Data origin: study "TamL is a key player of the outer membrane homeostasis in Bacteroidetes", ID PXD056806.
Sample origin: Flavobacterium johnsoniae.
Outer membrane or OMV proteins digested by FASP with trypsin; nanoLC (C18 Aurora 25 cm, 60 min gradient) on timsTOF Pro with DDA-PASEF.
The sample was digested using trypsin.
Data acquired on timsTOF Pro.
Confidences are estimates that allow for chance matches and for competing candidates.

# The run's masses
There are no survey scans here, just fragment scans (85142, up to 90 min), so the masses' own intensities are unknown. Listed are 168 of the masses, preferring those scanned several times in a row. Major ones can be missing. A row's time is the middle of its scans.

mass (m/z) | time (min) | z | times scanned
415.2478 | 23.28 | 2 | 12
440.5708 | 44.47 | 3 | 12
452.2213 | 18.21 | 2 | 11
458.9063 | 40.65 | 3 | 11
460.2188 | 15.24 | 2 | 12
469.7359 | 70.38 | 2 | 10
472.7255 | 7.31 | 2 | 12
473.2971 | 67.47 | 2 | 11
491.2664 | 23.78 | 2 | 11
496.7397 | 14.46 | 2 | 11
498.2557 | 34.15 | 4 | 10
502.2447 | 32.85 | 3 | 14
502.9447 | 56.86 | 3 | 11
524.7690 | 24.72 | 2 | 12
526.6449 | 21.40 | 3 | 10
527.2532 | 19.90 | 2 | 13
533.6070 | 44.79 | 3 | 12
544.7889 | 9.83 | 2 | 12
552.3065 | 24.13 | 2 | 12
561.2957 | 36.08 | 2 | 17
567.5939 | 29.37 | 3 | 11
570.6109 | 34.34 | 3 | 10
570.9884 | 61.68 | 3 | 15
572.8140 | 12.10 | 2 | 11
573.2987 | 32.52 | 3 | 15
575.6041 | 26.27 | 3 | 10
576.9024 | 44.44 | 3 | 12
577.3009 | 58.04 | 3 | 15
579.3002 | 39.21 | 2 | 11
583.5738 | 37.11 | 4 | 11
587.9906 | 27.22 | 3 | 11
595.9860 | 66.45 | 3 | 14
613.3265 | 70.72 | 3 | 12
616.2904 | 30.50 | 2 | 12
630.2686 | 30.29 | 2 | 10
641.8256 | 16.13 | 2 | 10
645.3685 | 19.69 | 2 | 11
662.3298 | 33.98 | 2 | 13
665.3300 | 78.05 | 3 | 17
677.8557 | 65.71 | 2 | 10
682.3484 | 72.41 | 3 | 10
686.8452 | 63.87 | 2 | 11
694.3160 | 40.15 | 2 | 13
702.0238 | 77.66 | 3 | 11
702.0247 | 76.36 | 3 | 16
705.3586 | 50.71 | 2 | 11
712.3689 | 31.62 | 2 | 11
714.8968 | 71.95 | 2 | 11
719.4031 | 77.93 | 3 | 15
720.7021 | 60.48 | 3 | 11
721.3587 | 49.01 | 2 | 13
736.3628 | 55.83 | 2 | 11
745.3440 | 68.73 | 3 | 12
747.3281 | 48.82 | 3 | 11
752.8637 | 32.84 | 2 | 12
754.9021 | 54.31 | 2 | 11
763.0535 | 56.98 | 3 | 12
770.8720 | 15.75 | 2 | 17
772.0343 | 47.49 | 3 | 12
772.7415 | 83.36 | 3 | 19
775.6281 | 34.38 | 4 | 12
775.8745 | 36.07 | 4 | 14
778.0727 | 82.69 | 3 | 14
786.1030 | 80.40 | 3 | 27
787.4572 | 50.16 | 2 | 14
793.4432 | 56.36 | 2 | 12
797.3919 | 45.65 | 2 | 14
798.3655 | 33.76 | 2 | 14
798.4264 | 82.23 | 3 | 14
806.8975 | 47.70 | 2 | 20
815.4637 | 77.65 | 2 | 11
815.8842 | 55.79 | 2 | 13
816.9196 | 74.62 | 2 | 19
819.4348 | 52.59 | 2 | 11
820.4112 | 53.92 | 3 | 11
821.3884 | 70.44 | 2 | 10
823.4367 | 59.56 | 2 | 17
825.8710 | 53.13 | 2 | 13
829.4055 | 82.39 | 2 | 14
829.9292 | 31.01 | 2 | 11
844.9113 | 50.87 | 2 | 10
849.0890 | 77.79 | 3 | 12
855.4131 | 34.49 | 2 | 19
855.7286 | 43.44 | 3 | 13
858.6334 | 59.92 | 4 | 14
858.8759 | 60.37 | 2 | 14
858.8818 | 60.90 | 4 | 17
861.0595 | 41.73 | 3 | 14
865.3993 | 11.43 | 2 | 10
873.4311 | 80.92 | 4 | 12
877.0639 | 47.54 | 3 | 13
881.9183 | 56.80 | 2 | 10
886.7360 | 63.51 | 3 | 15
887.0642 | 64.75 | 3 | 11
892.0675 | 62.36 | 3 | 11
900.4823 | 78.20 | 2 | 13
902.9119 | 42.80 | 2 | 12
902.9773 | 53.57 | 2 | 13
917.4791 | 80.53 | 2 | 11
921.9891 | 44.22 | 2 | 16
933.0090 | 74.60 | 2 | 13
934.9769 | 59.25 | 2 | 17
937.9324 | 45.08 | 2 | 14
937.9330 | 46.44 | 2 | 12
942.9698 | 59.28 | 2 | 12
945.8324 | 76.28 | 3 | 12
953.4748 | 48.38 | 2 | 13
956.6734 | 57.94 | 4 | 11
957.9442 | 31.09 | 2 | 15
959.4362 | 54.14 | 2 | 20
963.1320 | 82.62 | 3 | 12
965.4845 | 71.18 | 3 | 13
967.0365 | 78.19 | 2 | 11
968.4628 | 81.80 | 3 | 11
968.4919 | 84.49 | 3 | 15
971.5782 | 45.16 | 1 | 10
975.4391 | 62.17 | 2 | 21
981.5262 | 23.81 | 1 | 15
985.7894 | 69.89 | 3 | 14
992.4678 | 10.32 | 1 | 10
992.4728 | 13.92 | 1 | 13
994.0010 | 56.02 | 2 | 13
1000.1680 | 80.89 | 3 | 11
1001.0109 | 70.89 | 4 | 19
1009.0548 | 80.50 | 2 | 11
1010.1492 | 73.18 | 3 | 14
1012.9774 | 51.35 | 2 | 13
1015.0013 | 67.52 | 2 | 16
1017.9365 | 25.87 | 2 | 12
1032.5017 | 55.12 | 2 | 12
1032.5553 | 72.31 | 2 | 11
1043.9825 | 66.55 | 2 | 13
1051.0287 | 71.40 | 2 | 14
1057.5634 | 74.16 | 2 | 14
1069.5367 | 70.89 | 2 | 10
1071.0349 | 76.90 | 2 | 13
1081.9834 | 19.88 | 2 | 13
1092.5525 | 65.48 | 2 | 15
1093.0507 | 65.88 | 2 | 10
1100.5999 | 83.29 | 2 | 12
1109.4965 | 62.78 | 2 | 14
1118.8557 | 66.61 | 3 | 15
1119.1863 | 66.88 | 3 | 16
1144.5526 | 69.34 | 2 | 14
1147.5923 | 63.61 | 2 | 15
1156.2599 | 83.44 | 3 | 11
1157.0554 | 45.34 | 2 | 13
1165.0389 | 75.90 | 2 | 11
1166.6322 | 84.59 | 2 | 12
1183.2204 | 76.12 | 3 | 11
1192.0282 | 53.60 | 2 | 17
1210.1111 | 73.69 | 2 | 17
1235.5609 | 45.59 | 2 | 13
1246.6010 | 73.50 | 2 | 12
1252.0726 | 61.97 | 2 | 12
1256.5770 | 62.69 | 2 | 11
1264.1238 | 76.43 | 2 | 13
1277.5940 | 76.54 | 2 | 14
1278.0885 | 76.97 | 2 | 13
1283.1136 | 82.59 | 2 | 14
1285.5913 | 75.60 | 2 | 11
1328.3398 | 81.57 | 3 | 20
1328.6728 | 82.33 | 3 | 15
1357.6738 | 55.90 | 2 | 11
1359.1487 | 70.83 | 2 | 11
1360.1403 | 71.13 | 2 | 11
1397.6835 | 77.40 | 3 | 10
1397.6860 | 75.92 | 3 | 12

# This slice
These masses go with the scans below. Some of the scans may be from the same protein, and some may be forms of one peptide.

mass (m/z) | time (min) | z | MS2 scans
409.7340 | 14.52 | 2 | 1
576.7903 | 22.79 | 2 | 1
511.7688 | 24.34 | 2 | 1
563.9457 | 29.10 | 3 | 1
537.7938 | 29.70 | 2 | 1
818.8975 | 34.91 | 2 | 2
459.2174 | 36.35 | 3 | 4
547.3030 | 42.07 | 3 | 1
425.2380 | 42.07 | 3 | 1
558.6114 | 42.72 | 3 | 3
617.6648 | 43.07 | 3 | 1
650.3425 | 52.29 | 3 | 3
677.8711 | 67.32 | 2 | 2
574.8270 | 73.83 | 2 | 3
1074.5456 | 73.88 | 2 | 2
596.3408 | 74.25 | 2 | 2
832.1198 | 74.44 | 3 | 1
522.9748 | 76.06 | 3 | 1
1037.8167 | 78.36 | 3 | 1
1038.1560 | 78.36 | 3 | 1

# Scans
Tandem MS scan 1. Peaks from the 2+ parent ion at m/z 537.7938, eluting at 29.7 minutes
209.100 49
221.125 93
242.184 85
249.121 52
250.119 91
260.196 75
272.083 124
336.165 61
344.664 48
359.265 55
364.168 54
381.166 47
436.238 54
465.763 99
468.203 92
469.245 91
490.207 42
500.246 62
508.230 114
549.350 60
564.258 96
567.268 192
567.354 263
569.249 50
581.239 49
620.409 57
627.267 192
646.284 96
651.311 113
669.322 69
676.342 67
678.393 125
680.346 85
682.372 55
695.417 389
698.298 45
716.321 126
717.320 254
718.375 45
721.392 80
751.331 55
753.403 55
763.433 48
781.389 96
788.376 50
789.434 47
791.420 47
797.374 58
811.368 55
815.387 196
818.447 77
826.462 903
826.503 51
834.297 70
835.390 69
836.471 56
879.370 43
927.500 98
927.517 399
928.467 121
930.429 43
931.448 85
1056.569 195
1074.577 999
Assignment: FTMQHAVIK (0.99)
Peak annotations: {"y2": 260.20, "y3": 359.27, "y5": 567.35, "y6": 695.42, "y7": 826.46, "y8": 927.50, "b2": 249.12, "b4": 508.23, "b6": 716.32, "b7": 815.39, "b8": 928.47, "y2-H2O": 242.18, "y6-NH3": 678.39, "b4-H2O": 490.21, "b5-H2O": 627.27, "b6-H2O": 698.30, "b7-H2O": 797.37, "a2": 221.13, "precursor": 1074.58, "internal MQHA": 468.20}

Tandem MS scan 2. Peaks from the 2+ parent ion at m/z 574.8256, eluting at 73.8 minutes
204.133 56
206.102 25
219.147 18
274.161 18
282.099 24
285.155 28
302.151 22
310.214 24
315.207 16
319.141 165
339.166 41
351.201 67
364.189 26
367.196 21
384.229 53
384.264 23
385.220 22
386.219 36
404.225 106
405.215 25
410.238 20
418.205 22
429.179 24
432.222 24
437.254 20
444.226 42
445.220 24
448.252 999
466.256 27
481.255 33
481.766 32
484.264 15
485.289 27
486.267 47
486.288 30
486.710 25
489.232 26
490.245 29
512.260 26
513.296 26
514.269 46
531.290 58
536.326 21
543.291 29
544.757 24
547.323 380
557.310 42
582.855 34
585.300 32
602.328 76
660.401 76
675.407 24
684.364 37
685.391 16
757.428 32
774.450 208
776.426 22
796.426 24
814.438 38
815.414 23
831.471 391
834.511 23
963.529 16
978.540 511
Assignment: AVFGNLVPFGK (0.99)
Peak annotations: {"y2": 204.13, "y3": 351.20, "y4": 448.25, "y5": 547.32, "y5^2": 274.16, "y6": 660.40, "y7": 774.45, "y8": 831.47, "y9": 978.54, "b6": 602.33, "y7-NH3": 757.43, "y8-NH3": 814.44, "y9-NH3^2": 481.26, "b6-NH3": 585.30, "b7-NH3": 684.36, "internal GNL": 285.16, "internal PFG": 302.15, "internal FGN": 319.14, "internal VFGN": 418.21, "internal FGNL": 432.22}

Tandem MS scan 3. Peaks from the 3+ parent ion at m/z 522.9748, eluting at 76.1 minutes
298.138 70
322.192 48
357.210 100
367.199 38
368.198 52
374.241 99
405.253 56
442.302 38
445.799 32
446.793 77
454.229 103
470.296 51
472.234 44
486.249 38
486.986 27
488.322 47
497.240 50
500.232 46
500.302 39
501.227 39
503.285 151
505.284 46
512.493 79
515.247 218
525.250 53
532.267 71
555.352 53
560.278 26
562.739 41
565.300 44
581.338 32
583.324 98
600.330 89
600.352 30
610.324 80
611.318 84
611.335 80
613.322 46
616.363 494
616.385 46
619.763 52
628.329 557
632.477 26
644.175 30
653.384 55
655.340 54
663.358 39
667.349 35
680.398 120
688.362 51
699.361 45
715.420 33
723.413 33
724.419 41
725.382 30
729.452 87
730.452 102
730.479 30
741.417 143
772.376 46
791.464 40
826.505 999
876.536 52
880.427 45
Assignment: KDPSSILPILENLK (0.99)
Peak annotations: {"y3": 374.24, "y4": 503.29, "y5": 616.36, "y6": 729.45, "y7": 826.51, "y8^2": 470.30, "b5": 515.25, "b6": 628.33, "b7": 741.42, "b5-H2O": 497.24, "b6-H2O": 610.32, "internal PILENL": 680.40}

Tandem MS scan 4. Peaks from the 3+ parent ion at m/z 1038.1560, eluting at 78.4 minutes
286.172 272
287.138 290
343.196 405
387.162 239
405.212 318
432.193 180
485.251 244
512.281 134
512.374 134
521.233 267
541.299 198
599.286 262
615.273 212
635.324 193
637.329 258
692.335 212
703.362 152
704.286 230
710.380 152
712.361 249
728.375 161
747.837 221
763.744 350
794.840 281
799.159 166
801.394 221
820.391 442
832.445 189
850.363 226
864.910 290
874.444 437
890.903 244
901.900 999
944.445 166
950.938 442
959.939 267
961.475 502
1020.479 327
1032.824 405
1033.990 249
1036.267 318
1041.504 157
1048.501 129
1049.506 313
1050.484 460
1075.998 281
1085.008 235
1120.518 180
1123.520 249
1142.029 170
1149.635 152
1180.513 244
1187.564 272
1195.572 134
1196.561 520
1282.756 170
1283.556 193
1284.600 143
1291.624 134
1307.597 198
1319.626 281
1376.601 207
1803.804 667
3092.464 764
Assignment: TLAGPTWNDYYASAQYLFSSNGNIETAR as its M+2 isotope (0.70) / TLAGPTWN[+0.9840]DYYASAQYLFSSNGNIETAR as its M+1 isotope (0.20)
Peak annotations (first sequence): {"y6": 703.36, "y8": 874.44, "y9": 961.48, "y10": 1048.50, "y11": 1195.57, "b3": 286.17, "b4": 343.20, "b6": 541.30, "y9-NH3": 944.45, "y12-NH3": 1291.62, "y10 isotope": 1049.51}

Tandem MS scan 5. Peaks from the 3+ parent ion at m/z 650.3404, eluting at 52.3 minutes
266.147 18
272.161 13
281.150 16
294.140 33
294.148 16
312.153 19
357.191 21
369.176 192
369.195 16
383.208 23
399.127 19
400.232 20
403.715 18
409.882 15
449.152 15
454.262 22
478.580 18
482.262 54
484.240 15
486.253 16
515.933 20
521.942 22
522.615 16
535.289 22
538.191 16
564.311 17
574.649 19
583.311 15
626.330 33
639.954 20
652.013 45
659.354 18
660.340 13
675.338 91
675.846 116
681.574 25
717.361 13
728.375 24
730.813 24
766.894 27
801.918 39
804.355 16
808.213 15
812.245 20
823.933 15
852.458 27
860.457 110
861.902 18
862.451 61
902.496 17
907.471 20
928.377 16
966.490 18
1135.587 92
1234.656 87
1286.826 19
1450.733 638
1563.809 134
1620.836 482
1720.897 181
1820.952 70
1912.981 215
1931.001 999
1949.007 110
Assignment: QTVGLTDVEVTYSRPGAR (0.99)
Peak annotations: {"y4": 400.23, "y7^2": 403.72, "y8": 907.47, "y10": 1135.59, "y11": 1234.66, "y12^2": 675.34, "y13": 1450.73, "y14": 1563.81, "y15": 1620.84, "y16^2": 860.46, "y17": 1820.95, "b15^2": 823.93, "y4-NH3": 383.21, "y6-NH3": 626.33, "y13-NH3^2": 717.36, "y15-H2O^2": 801.92, "b3-NH3": 312.15, "b4-NH3": 369.18, "b5-NH3": 482.26, "b6-NH3": 583.31, "b14-NH3^2": 766.89, "precursor": 1949.01, "internal GLT": 272.16, "y12^2 isotope": 675.85}

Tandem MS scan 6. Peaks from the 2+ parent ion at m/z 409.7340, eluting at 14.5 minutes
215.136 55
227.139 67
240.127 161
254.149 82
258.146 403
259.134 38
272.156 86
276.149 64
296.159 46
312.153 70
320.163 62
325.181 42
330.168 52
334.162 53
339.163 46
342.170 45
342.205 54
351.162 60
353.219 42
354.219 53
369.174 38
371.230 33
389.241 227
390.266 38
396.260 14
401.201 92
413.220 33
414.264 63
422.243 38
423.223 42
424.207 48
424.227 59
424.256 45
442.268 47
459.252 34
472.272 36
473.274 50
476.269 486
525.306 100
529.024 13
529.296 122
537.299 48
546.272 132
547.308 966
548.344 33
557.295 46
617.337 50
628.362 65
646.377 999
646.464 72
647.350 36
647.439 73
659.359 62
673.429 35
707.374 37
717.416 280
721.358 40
Assignment: TAVASIEK (0.99)
Peak annotations: {"y3": 389.24, "y4": 476.27, "y5": 547.31, "y6": 646.38, "y7": 717.42, "b3": 272.16, "y2-H2O": 258.15, "y3-H2O": 371.23, "y4-NH3": 459.25, "y5-H2O": 529.30, "y6-H2O": 628.36, "b3-H2O": 254.15, "b4-H2O": 325.18, "b6-H2O": 525.31, "internal SIE-H2O": 312.15, "internal SIE": 330.17, "internal ASIE": 401.20}

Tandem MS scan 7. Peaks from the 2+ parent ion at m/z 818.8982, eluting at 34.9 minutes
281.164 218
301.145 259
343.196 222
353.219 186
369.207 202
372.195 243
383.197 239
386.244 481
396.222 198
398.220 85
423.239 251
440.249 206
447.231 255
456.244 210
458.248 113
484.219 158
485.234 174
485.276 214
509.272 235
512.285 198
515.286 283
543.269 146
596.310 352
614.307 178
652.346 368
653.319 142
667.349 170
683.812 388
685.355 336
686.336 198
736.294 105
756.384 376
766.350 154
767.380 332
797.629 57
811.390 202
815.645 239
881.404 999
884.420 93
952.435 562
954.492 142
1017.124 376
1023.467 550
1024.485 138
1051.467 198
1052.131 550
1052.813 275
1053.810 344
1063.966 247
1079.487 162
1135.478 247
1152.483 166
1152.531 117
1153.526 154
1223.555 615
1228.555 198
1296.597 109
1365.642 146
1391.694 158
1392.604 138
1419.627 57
Assignment: ASLAAAEAANNQ[+0.9840]DYVK (0.80) / ASLAAAEAANN[+0.9840]QDYVK (0.10) / ASLAAAEAAN[+0.9840]NQDYVK (0.05)
Peak annotations (first sequence): {"y5": 653.32, "y7": 881.40, "y8": 952.44, "y9": 1023.47, "y10": 1152.53, "y11": 1223.56, "y13": 1365.64, "b4": 343.20, "b6": 485.28, "b7": 614.31, "b8": 685.36, "b9": 756.38, "b13": 1228.56, "y10-NH3": 1135.48, "b5-H2O": 396.22, "b7-H2O": 596.31, "b8-H2O": 667.35, "y10 isotope": 1153.53}

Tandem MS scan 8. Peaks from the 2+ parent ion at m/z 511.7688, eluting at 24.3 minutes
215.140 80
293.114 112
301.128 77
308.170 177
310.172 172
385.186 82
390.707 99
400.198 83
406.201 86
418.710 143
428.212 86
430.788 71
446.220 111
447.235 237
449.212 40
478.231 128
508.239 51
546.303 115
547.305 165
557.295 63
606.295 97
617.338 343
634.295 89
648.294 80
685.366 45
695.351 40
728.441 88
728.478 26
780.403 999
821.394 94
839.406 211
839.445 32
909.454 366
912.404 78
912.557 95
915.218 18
Assignment: LEYAVHYK (0.99)
Peak annotations: {"y2": 310.17, "y3": 447.24, "y4": 546.30, "y5": 617.34, "y6": 780.40, "y6^2": 390.71, "y7": 909.45, "b3": 406.20, "y7-H2O^2": 446.22, "b6-H2O": 695.35, "a2": 215.14, "internal EY": 293.11, "internal HY": 301.13, "internal AVH": 308.17, "internal VHY": 400.20}

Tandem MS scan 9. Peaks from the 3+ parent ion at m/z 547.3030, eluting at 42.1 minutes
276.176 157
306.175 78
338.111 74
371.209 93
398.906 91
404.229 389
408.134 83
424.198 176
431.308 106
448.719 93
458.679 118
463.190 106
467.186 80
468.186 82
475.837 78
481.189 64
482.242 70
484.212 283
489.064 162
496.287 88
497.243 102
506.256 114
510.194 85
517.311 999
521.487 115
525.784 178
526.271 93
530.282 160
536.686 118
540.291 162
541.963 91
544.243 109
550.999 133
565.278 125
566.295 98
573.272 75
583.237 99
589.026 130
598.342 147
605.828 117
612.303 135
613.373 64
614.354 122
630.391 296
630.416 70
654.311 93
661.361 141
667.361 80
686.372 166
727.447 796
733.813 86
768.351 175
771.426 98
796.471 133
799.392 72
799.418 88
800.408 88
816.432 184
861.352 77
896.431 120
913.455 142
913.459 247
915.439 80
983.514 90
Assignment: GPFKPASNNPILTQR (0.99)
Peak annotations: {"y3": 404.23, "y4": 517.31, "y5": 630.39, "y6": 727.45, "y11^2": 605.83, "b6": 598.34, "b8": 799.42, "b9": 913.46, "y5-NH3": 613.37, "y12-NH3^2": 661.36, "b7-H2O": 667.36, "b9-NH3": 896.43, "b9-NH3^2": 448.72, "b10-NH3^2": 497.24}

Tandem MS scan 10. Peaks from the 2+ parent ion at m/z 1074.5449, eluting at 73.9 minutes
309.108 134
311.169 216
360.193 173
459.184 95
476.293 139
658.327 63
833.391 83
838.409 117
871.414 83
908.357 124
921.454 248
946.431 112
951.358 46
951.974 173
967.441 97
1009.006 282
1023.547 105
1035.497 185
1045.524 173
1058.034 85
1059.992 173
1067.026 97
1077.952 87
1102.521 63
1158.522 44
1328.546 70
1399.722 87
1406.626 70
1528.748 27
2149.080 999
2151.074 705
Assignment: LTGIIDEKNNETAEFLNLN (0.90)
Peak annotations: {"y3": 360.19, "y8": 921.45, "b13": 1399.72, "b14": 1528.75, "b15^2": 838.41, "b17^2": 951.97, "y18-H2O^2": 1009.01, "internal NNET": 459.18}

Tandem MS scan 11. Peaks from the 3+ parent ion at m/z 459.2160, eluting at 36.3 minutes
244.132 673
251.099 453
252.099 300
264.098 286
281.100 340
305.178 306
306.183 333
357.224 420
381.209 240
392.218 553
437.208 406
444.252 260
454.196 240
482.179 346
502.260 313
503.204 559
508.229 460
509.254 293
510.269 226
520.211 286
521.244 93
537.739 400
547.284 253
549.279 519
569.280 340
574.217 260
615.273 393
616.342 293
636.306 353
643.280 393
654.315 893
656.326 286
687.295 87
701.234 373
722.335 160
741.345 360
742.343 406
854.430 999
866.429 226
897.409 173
Assignment: no confident match

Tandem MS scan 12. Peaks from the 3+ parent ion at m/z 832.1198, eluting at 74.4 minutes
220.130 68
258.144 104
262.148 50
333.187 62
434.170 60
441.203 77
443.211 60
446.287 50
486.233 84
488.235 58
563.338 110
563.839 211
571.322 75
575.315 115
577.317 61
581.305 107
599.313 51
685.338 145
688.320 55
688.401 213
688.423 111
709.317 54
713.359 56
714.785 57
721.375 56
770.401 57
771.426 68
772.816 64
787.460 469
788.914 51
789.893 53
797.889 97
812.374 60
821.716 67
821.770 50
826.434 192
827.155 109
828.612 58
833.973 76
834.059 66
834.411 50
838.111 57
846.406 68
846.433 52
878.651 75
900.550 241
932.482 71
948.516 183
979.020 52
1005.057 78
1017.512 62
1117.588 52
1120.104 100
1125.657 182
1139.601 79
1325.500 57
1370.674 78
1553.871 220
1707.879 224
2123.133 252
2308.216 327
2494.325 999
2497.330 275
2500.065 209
Assignment: SVANNLNDIAKDNPQIVLEIASR (0.90)
Peak annotations: {"y2": 262.15, "y3": 333.19, "y5": 575.32, "y6": 688.40, "y7": 787.46, "y8": 900.55, "y10": 1125.66, "y10^2": 563.34, "y14": 1553.87, "y15^2": 833.97, "y17^2": 948.52, "y18^2": 1005.06, "y19": 2123.13, "y21": 2308.22, "b3": 258.14, "b5": 486.23, "b6": 599.31, "b7": 713.36, "b13^2": 685.34, "b15^2": 797.89, "b16": 1707.88, "b6-H2O": 581.31, "a6": 571.32, "precursor-NH3^3": 826.43, "precursor": 2494.33}

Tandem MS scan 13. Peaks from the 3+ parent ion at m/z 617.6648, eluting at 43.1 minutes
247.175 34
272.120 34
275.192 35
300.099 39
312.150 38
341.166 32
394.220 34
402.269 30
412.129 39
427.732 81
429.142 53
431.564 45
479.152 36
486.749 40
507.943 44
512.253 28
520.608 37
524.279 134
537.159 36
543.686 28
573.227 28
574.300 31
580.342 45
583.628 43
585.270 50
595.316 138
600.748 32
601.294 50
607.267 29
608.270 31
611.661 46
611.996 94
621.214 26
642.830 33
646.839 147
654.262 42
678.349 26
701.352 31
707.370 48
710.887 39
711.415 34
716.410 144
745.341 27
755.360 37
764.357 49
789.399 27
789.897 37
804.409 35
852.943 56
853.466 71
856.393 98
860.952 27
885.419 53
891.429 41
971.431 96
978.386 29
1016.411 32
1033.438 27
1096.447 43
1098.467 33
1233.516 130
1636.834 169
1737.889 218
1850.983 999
Assignment: LTDTKPDNIHWQGVVK (0.99)
Peak annotations: {"y4": 402.27, "y6": 716.41, "y7": 853.47, "y11^2": 646.84, "y12^2": 710.89, "y13^3": 507.94, "y14": 1636.83, "y15": 1737.89, "b8": 885.42, "b15^2": 852.94, "y15-NH3^2": 860.95, "b3-H2O": 312.15, "precursor-H2O^3": 611.66, "precursor-NH3^3": 612.00, "precursor": 1850.98}

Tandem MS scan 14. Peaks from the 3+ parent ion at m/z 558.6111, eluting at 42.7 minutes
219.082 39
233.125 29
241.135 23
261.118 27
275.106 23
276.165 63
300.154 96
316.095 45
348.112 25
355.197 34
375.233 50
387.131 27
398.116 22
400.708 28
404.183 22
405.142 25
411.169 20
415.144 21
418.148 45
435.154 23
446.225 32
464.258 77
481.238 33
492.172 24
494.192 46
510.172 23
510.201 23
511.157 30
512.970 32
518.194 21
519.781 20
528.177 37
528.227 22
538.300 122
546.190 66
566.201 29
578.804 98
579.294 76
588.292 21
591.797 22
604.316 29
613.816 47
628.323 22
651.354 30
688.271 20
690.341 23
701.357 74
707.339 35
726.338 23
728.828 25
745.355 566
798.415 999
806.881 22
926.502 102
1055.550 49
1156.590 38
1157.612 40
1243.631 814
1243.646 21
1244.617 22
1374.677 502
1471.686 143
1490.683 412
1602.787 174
Assignment: ALDMSTEKPYYVTR (0.99)
Peak annotations: {"y2": 276.17, "y3": 375.23, "y4": 538.30, "y5": 701.36, "y6": 798.42, "y7": 926.50, "y8": 1055.55, "y9": 1156.59, "y9^2": 578.80, "y10": 1243.63, "y11": 1374.68, "y12^2": 745.36, "y13": 1602.79, "b3": 300.15, "y10-NH3^2": 613.82, "y12-H2O": 1471.69, "internal EKP": 355.20, "internal DMST": 435.15, "internal STEK": 446.23}

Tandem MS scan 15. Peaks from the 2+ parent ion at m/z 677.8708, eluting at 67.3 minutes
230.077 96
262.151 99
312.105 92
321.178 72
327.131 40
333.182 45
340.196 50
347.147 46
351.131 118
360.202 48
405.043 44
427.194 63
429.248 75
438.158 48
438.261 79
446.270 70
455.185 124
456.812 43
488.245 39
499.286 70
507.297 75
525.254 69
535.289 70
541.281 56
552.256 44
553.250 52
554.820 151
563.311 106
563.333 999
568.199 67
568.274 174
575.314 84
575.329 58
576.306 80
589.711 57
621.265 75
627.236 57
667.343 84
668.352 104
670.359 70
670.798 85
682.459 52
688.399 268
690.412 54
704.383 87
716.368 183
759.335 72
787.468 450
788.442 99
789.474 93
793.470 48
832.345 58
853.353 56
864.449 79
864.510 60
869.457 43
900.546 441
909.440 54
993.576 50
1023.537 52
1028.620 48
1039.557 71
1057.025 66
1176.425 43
Against scan 12, the neutral mass is about 1139.61 Da lighter. The peaks in common include scan 12's y2, y3, y5, y6, y7, y8 and y10^2. Moved by the same mass: scan 12's b16 to 568.27 (b5 here).
Assignment: DNPQIVLEIASR (0.99)
Peak annotations: {"y2": 262.15, "y3": 333.18, "y4": 446.27, "y5": 575.31, "y6": 688.40, "y7": 787.47, "y8": 900.55, "y9": 1028.62, "y10^2": 563.33, "b2": 230.08, "b3": 327.13, "b4": 455.19, "b5": 568.27, "b6": 667.34, "y4-NH3": 429.25, "y10-NH3^2": 554.82, "b4-NH3": 438.16, "a4": 427.19}

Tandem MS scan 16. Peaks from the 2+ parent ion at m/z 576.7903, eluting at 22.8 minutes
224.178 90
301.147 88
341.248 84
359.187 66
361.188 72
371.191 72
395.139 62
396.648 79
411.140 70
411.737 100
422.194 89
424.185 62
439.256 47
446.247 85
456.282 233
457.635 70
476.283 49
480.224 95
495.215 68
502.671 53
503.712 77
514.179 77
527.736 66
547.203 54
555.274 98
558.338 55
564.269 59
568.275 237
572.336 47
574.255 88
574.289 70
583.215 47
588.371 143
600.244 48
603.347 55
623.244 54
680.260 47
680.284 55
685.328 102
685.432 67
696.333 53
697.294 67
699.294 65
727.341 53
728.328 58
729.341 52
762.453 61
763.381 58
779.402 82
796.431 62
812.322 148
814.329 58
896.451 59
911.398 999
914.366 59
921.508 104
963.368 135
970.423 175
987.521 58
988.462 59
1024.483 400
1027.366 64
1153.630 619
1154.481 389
Assignment: KIVDFC[+57.0215]QDK (0.99)
Peak annotations: {"y5": 697.29, "y6": 812.32, "y7": 911.40, "y8": 1024.48, "b3": 341.25, "b4": 456.28, "b5": 603.35, "b6": 763.38, "y5-NH3": 680.26, "b2-H2O": 224.18, "b4-NH3": 439.26, "b8-H2O": 988.46, "b8-NH3^2": 495.22, "precursor-NH3^2": 568.28}

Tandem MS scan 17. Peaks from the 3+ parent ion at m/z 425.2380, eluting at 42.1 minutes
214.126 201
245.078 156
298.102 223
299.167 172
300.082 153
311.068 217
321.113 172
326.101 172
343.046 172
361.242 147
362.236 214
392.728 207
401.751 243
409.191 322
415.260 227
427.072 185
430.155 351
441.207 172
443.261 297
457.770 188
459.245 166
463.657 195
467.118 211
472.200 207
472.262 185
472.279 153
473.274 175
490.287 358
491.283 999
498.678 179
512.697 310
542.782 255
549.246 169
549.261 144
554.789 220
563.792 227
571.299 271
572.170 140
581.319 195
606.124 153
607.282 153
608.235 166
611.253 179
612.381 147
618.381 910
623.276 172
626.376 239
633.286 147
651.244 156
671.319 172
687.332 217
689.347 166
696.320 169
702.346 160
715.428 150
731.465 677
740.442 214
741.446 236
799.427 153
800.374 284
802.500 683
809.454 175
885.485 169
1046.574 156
Assignment: LNDEAIKELTK (0.99)
Peak annotations: {"y3": 361.24, "y4": 490.29, "y5": 618.38, "y6": 731.47, "y7": 802.50, "y7^2": 401.75, "y9": 1046.57, "b4": 472.20, "y4-H2O": 472.28, "y8-NH3^2": 457.77, "internal NDEA": 430.16}

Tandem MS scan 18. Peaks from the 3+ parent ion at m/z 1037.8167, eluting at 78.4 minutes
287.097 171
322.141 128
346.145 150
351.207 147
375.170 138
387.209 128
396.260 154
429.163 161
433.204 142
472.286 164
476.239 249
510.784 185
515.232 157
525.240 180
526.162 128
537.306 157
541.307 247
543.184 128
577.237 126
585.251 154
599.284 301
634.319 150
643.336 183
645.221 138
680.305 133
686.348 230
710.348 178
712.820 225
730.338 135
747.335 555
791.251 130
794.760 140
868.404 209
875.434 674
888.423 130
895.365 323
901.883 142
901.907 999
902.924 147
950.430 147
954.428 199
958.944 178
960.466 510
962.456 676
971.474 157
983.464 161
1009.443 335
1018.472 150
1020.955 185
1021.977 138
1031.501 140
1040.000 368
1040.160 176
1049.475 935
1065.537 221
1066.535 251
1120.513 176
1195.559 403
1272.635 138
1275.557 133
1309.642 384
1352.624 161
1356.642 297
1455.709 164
Assignment: TLAGPTWNDYYASAQYLFSSN[+0.9840]GNIETAR (0.55) / anything else (0.45)
Peak annotations: {"y4": 476.24, "y8": 875.43, "y9": 962.46, "y10": 1049.48, "y10^2": 525.24, "y12": 1309.64, "b6": 541.31, "y6-NH3": 686.35, "internal N[+0.9840]GN": 287.10, "internal YAS": 322.14}

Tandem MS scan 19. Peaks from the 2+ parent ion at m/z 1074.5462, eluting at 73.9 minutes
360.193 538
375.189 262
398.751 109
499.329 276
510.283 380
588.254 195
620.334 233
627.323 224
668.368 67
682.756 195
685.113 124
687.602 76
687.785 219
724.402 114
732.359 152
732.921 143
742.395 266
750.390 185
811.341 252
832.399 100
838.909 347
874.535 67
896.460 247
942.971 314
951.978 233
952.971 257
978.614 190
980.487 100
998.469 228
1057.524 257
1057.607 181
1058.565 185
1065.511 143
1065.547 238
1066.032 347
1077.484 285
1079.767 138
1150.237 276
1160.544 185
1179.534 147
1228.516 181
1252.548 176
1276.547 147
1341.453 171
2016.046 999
Assignment: LTGIIDEKNNETAEFLNLN (0.90)
Peak annotations: {"y3": 360.19, "y5": 620.33, "b7": 742.40, "b17^2": 951.98, "b18": 2016.05, "y6-NH3": 732.36, "b7-H2O": 724.40, "b17-H2O^2": 942.97, "precursor-H2O^2": 1065.55, "precursor-NH3^2": 1066.03}

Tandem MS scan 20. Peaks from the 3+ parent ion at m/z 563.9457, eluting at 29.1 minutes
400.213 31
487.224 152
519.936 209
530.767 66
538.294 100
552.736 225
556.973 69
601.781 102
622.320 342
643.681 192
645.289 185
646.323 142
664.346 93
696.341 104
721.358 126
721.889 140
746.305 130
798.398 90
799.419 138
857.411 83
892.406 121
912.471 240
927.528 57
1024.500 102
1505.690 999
Assignment: ALDM[+15.9949]STEKPYYVTR (0.90)
Peak annotations: {"y4": 538.29, "y10^2": 622.32, "y12": 1505.69, "b8": 892.41, "b7-H2O": 746.31}

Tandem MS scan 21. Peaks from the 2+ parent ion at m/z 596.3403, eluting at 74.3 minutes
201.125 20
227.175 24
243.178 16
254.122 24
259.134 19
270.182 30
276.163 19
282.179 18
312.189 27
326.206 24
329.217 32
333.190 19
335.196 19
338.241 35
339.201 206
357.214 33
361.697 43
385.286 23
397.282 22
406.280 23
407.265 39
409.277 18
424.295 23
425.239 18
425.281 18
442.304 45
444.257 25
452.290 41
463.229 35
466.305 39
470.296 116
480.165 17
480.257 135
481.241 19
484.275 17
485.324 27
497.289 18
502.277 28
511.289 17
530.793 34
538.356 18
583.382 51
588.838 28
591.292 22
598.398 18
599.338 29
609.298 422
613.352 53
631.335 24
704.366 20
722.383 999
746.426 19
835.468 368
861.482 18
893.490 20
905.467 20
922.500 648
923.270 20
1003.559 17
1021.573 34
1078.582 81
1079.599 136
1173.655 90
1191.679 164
Assignment: LGVSILEFGTR (0.99)
Peak annotations: {"y2": 276.16, "y3": 333.19, "y4": 480.26, "y5": 609.30, "y6": 722.38, "y6^2": 361.70, "y7": 835.47, "y8": 922.50, "y9": 1021.57, "y9^2": 511.29, "y10": 1078.58, "b3": 270.18, "b4": 357.21, "b5": 470.30, "b6": 583.38, "y4-NH3": 463.23, "y5-H2O": 591.29, "y6-H2O": 704.37, "y8-NH3": 905.47, "y9-H2O": 1003.56, "y9-H2O^2": 502.28, "y10-H2O^2": 530.79, "b4-H2O": 339.20, "b5-H2O": 452.29, "a4": 329.22, "a5": 442.30, "precursor": 1191.68, "internal SI": 201.13, "internal IL": 227.18}

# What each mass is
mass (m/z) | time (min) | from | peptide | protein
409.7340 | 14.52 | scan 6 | TAVASIEK | DUF2911 domain-containing protein (A5FG64)
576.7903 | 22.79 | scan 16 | KIVDFC[+57.0215]QDK | pncB
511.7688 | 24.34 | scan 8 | LEYAVHYK | 3-methyladenine DNA glycosylase AlkC (A0A1M5M8S9)
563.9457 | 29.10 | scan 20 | ALDM[+15.9949]STEKPYYVTR | DUF2911 domain-containing protein (A5FG64)
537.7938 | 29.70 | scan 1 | FTMQHAVIK | pncB
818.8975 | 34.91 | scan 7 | ASLAAAEAANNQ[+0.9840]DYVK (site uncertain) | DUF2911 domain-containing protein (A5FG64)
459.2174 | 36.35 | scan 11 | unlabelled | -
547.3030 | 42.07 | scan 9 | GPFKPASNNPILTQR | Alpha-N-arabinofuranosidase (A0A1M5VFM2)
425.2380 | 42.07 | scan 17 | LNDEAIKELTK | pncB
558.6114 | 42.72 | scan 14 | ALDMSTEKPYYVTR | DUF2911 domain-containing protein (A5FG64)
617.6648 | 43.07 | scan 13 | LTDTKPDNIHWQGVVK | pncB
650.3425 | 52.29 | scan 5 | QTVGLTDVEVTYSRPGAR | DUF2911 domain-containing protein (A5FG64)
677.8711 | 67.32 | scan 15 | DNPQIVLEIASR | 3-methyladenine DNA glycosylase AlkC (A0A1M5M8S9)
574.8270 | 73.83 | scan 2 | AVFGNLVPFGK | DUF2911 domain-containing protein (A5FG64)
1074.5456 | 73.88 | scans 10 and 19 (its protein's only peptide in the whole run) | LTGIIDEKNNETAEFLNLN | Abortive infection protein (A5FAI8) (rests on one peptide)
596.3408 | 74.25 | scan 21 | LGVSILEFGTR | pncB
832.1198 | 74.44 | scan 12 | SVANNLNDIAKDNPQIVLEIASR | 3-methyladenine DNA glycosylase AlkC (A0A1M5M8S9)
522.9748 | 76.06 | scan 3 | KDPSSILPILENLK | 3-methyladenine DNA glycosylase AlkC (A0A1M5M8S9)
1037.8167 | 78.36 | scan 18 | TLAGPTWNDYYASAQYLFSSN[+0.9840]GNIETAR (uncertain) | DUF2911 domain-containing protein (A5FG64), if the peptide is right
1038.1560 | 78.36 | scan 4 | TLAGPTWNDYYASAQYLFSSNGNIETAR as its M+2 isotope (uncertain) | DUF2911 domain-containing protein (A5FG64)

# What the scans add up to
- Scans 1, 13, 16, 17 and 21: 5 peptides of Nicotinate phosphoribosyltransferase (pncB, A0A1M5P343). These scans cover residues 30-38, 154-164, 173-183, 330-338 and 364-379 of its 404 residues.
- Scans 2, 4, 5, 6, 7, 14 and 20: 6 peptides of DUF2911 domain-containing protein (Fjoh_2778, A5FG64). These scans cover residues 34-51, 54-64, 179-214, 220-233 and 254-269 of its 280 residues. Scan 18 may belong here too.
- Scans 3, 8, 12 and 15: 4 peptides of 3-methyladenine DNA glycosylase AlkC (SAMN05444388_10487, A0A1M5M8S9). These scans cover residues 175-188, 198-220 and 294-301 of its 366 residues.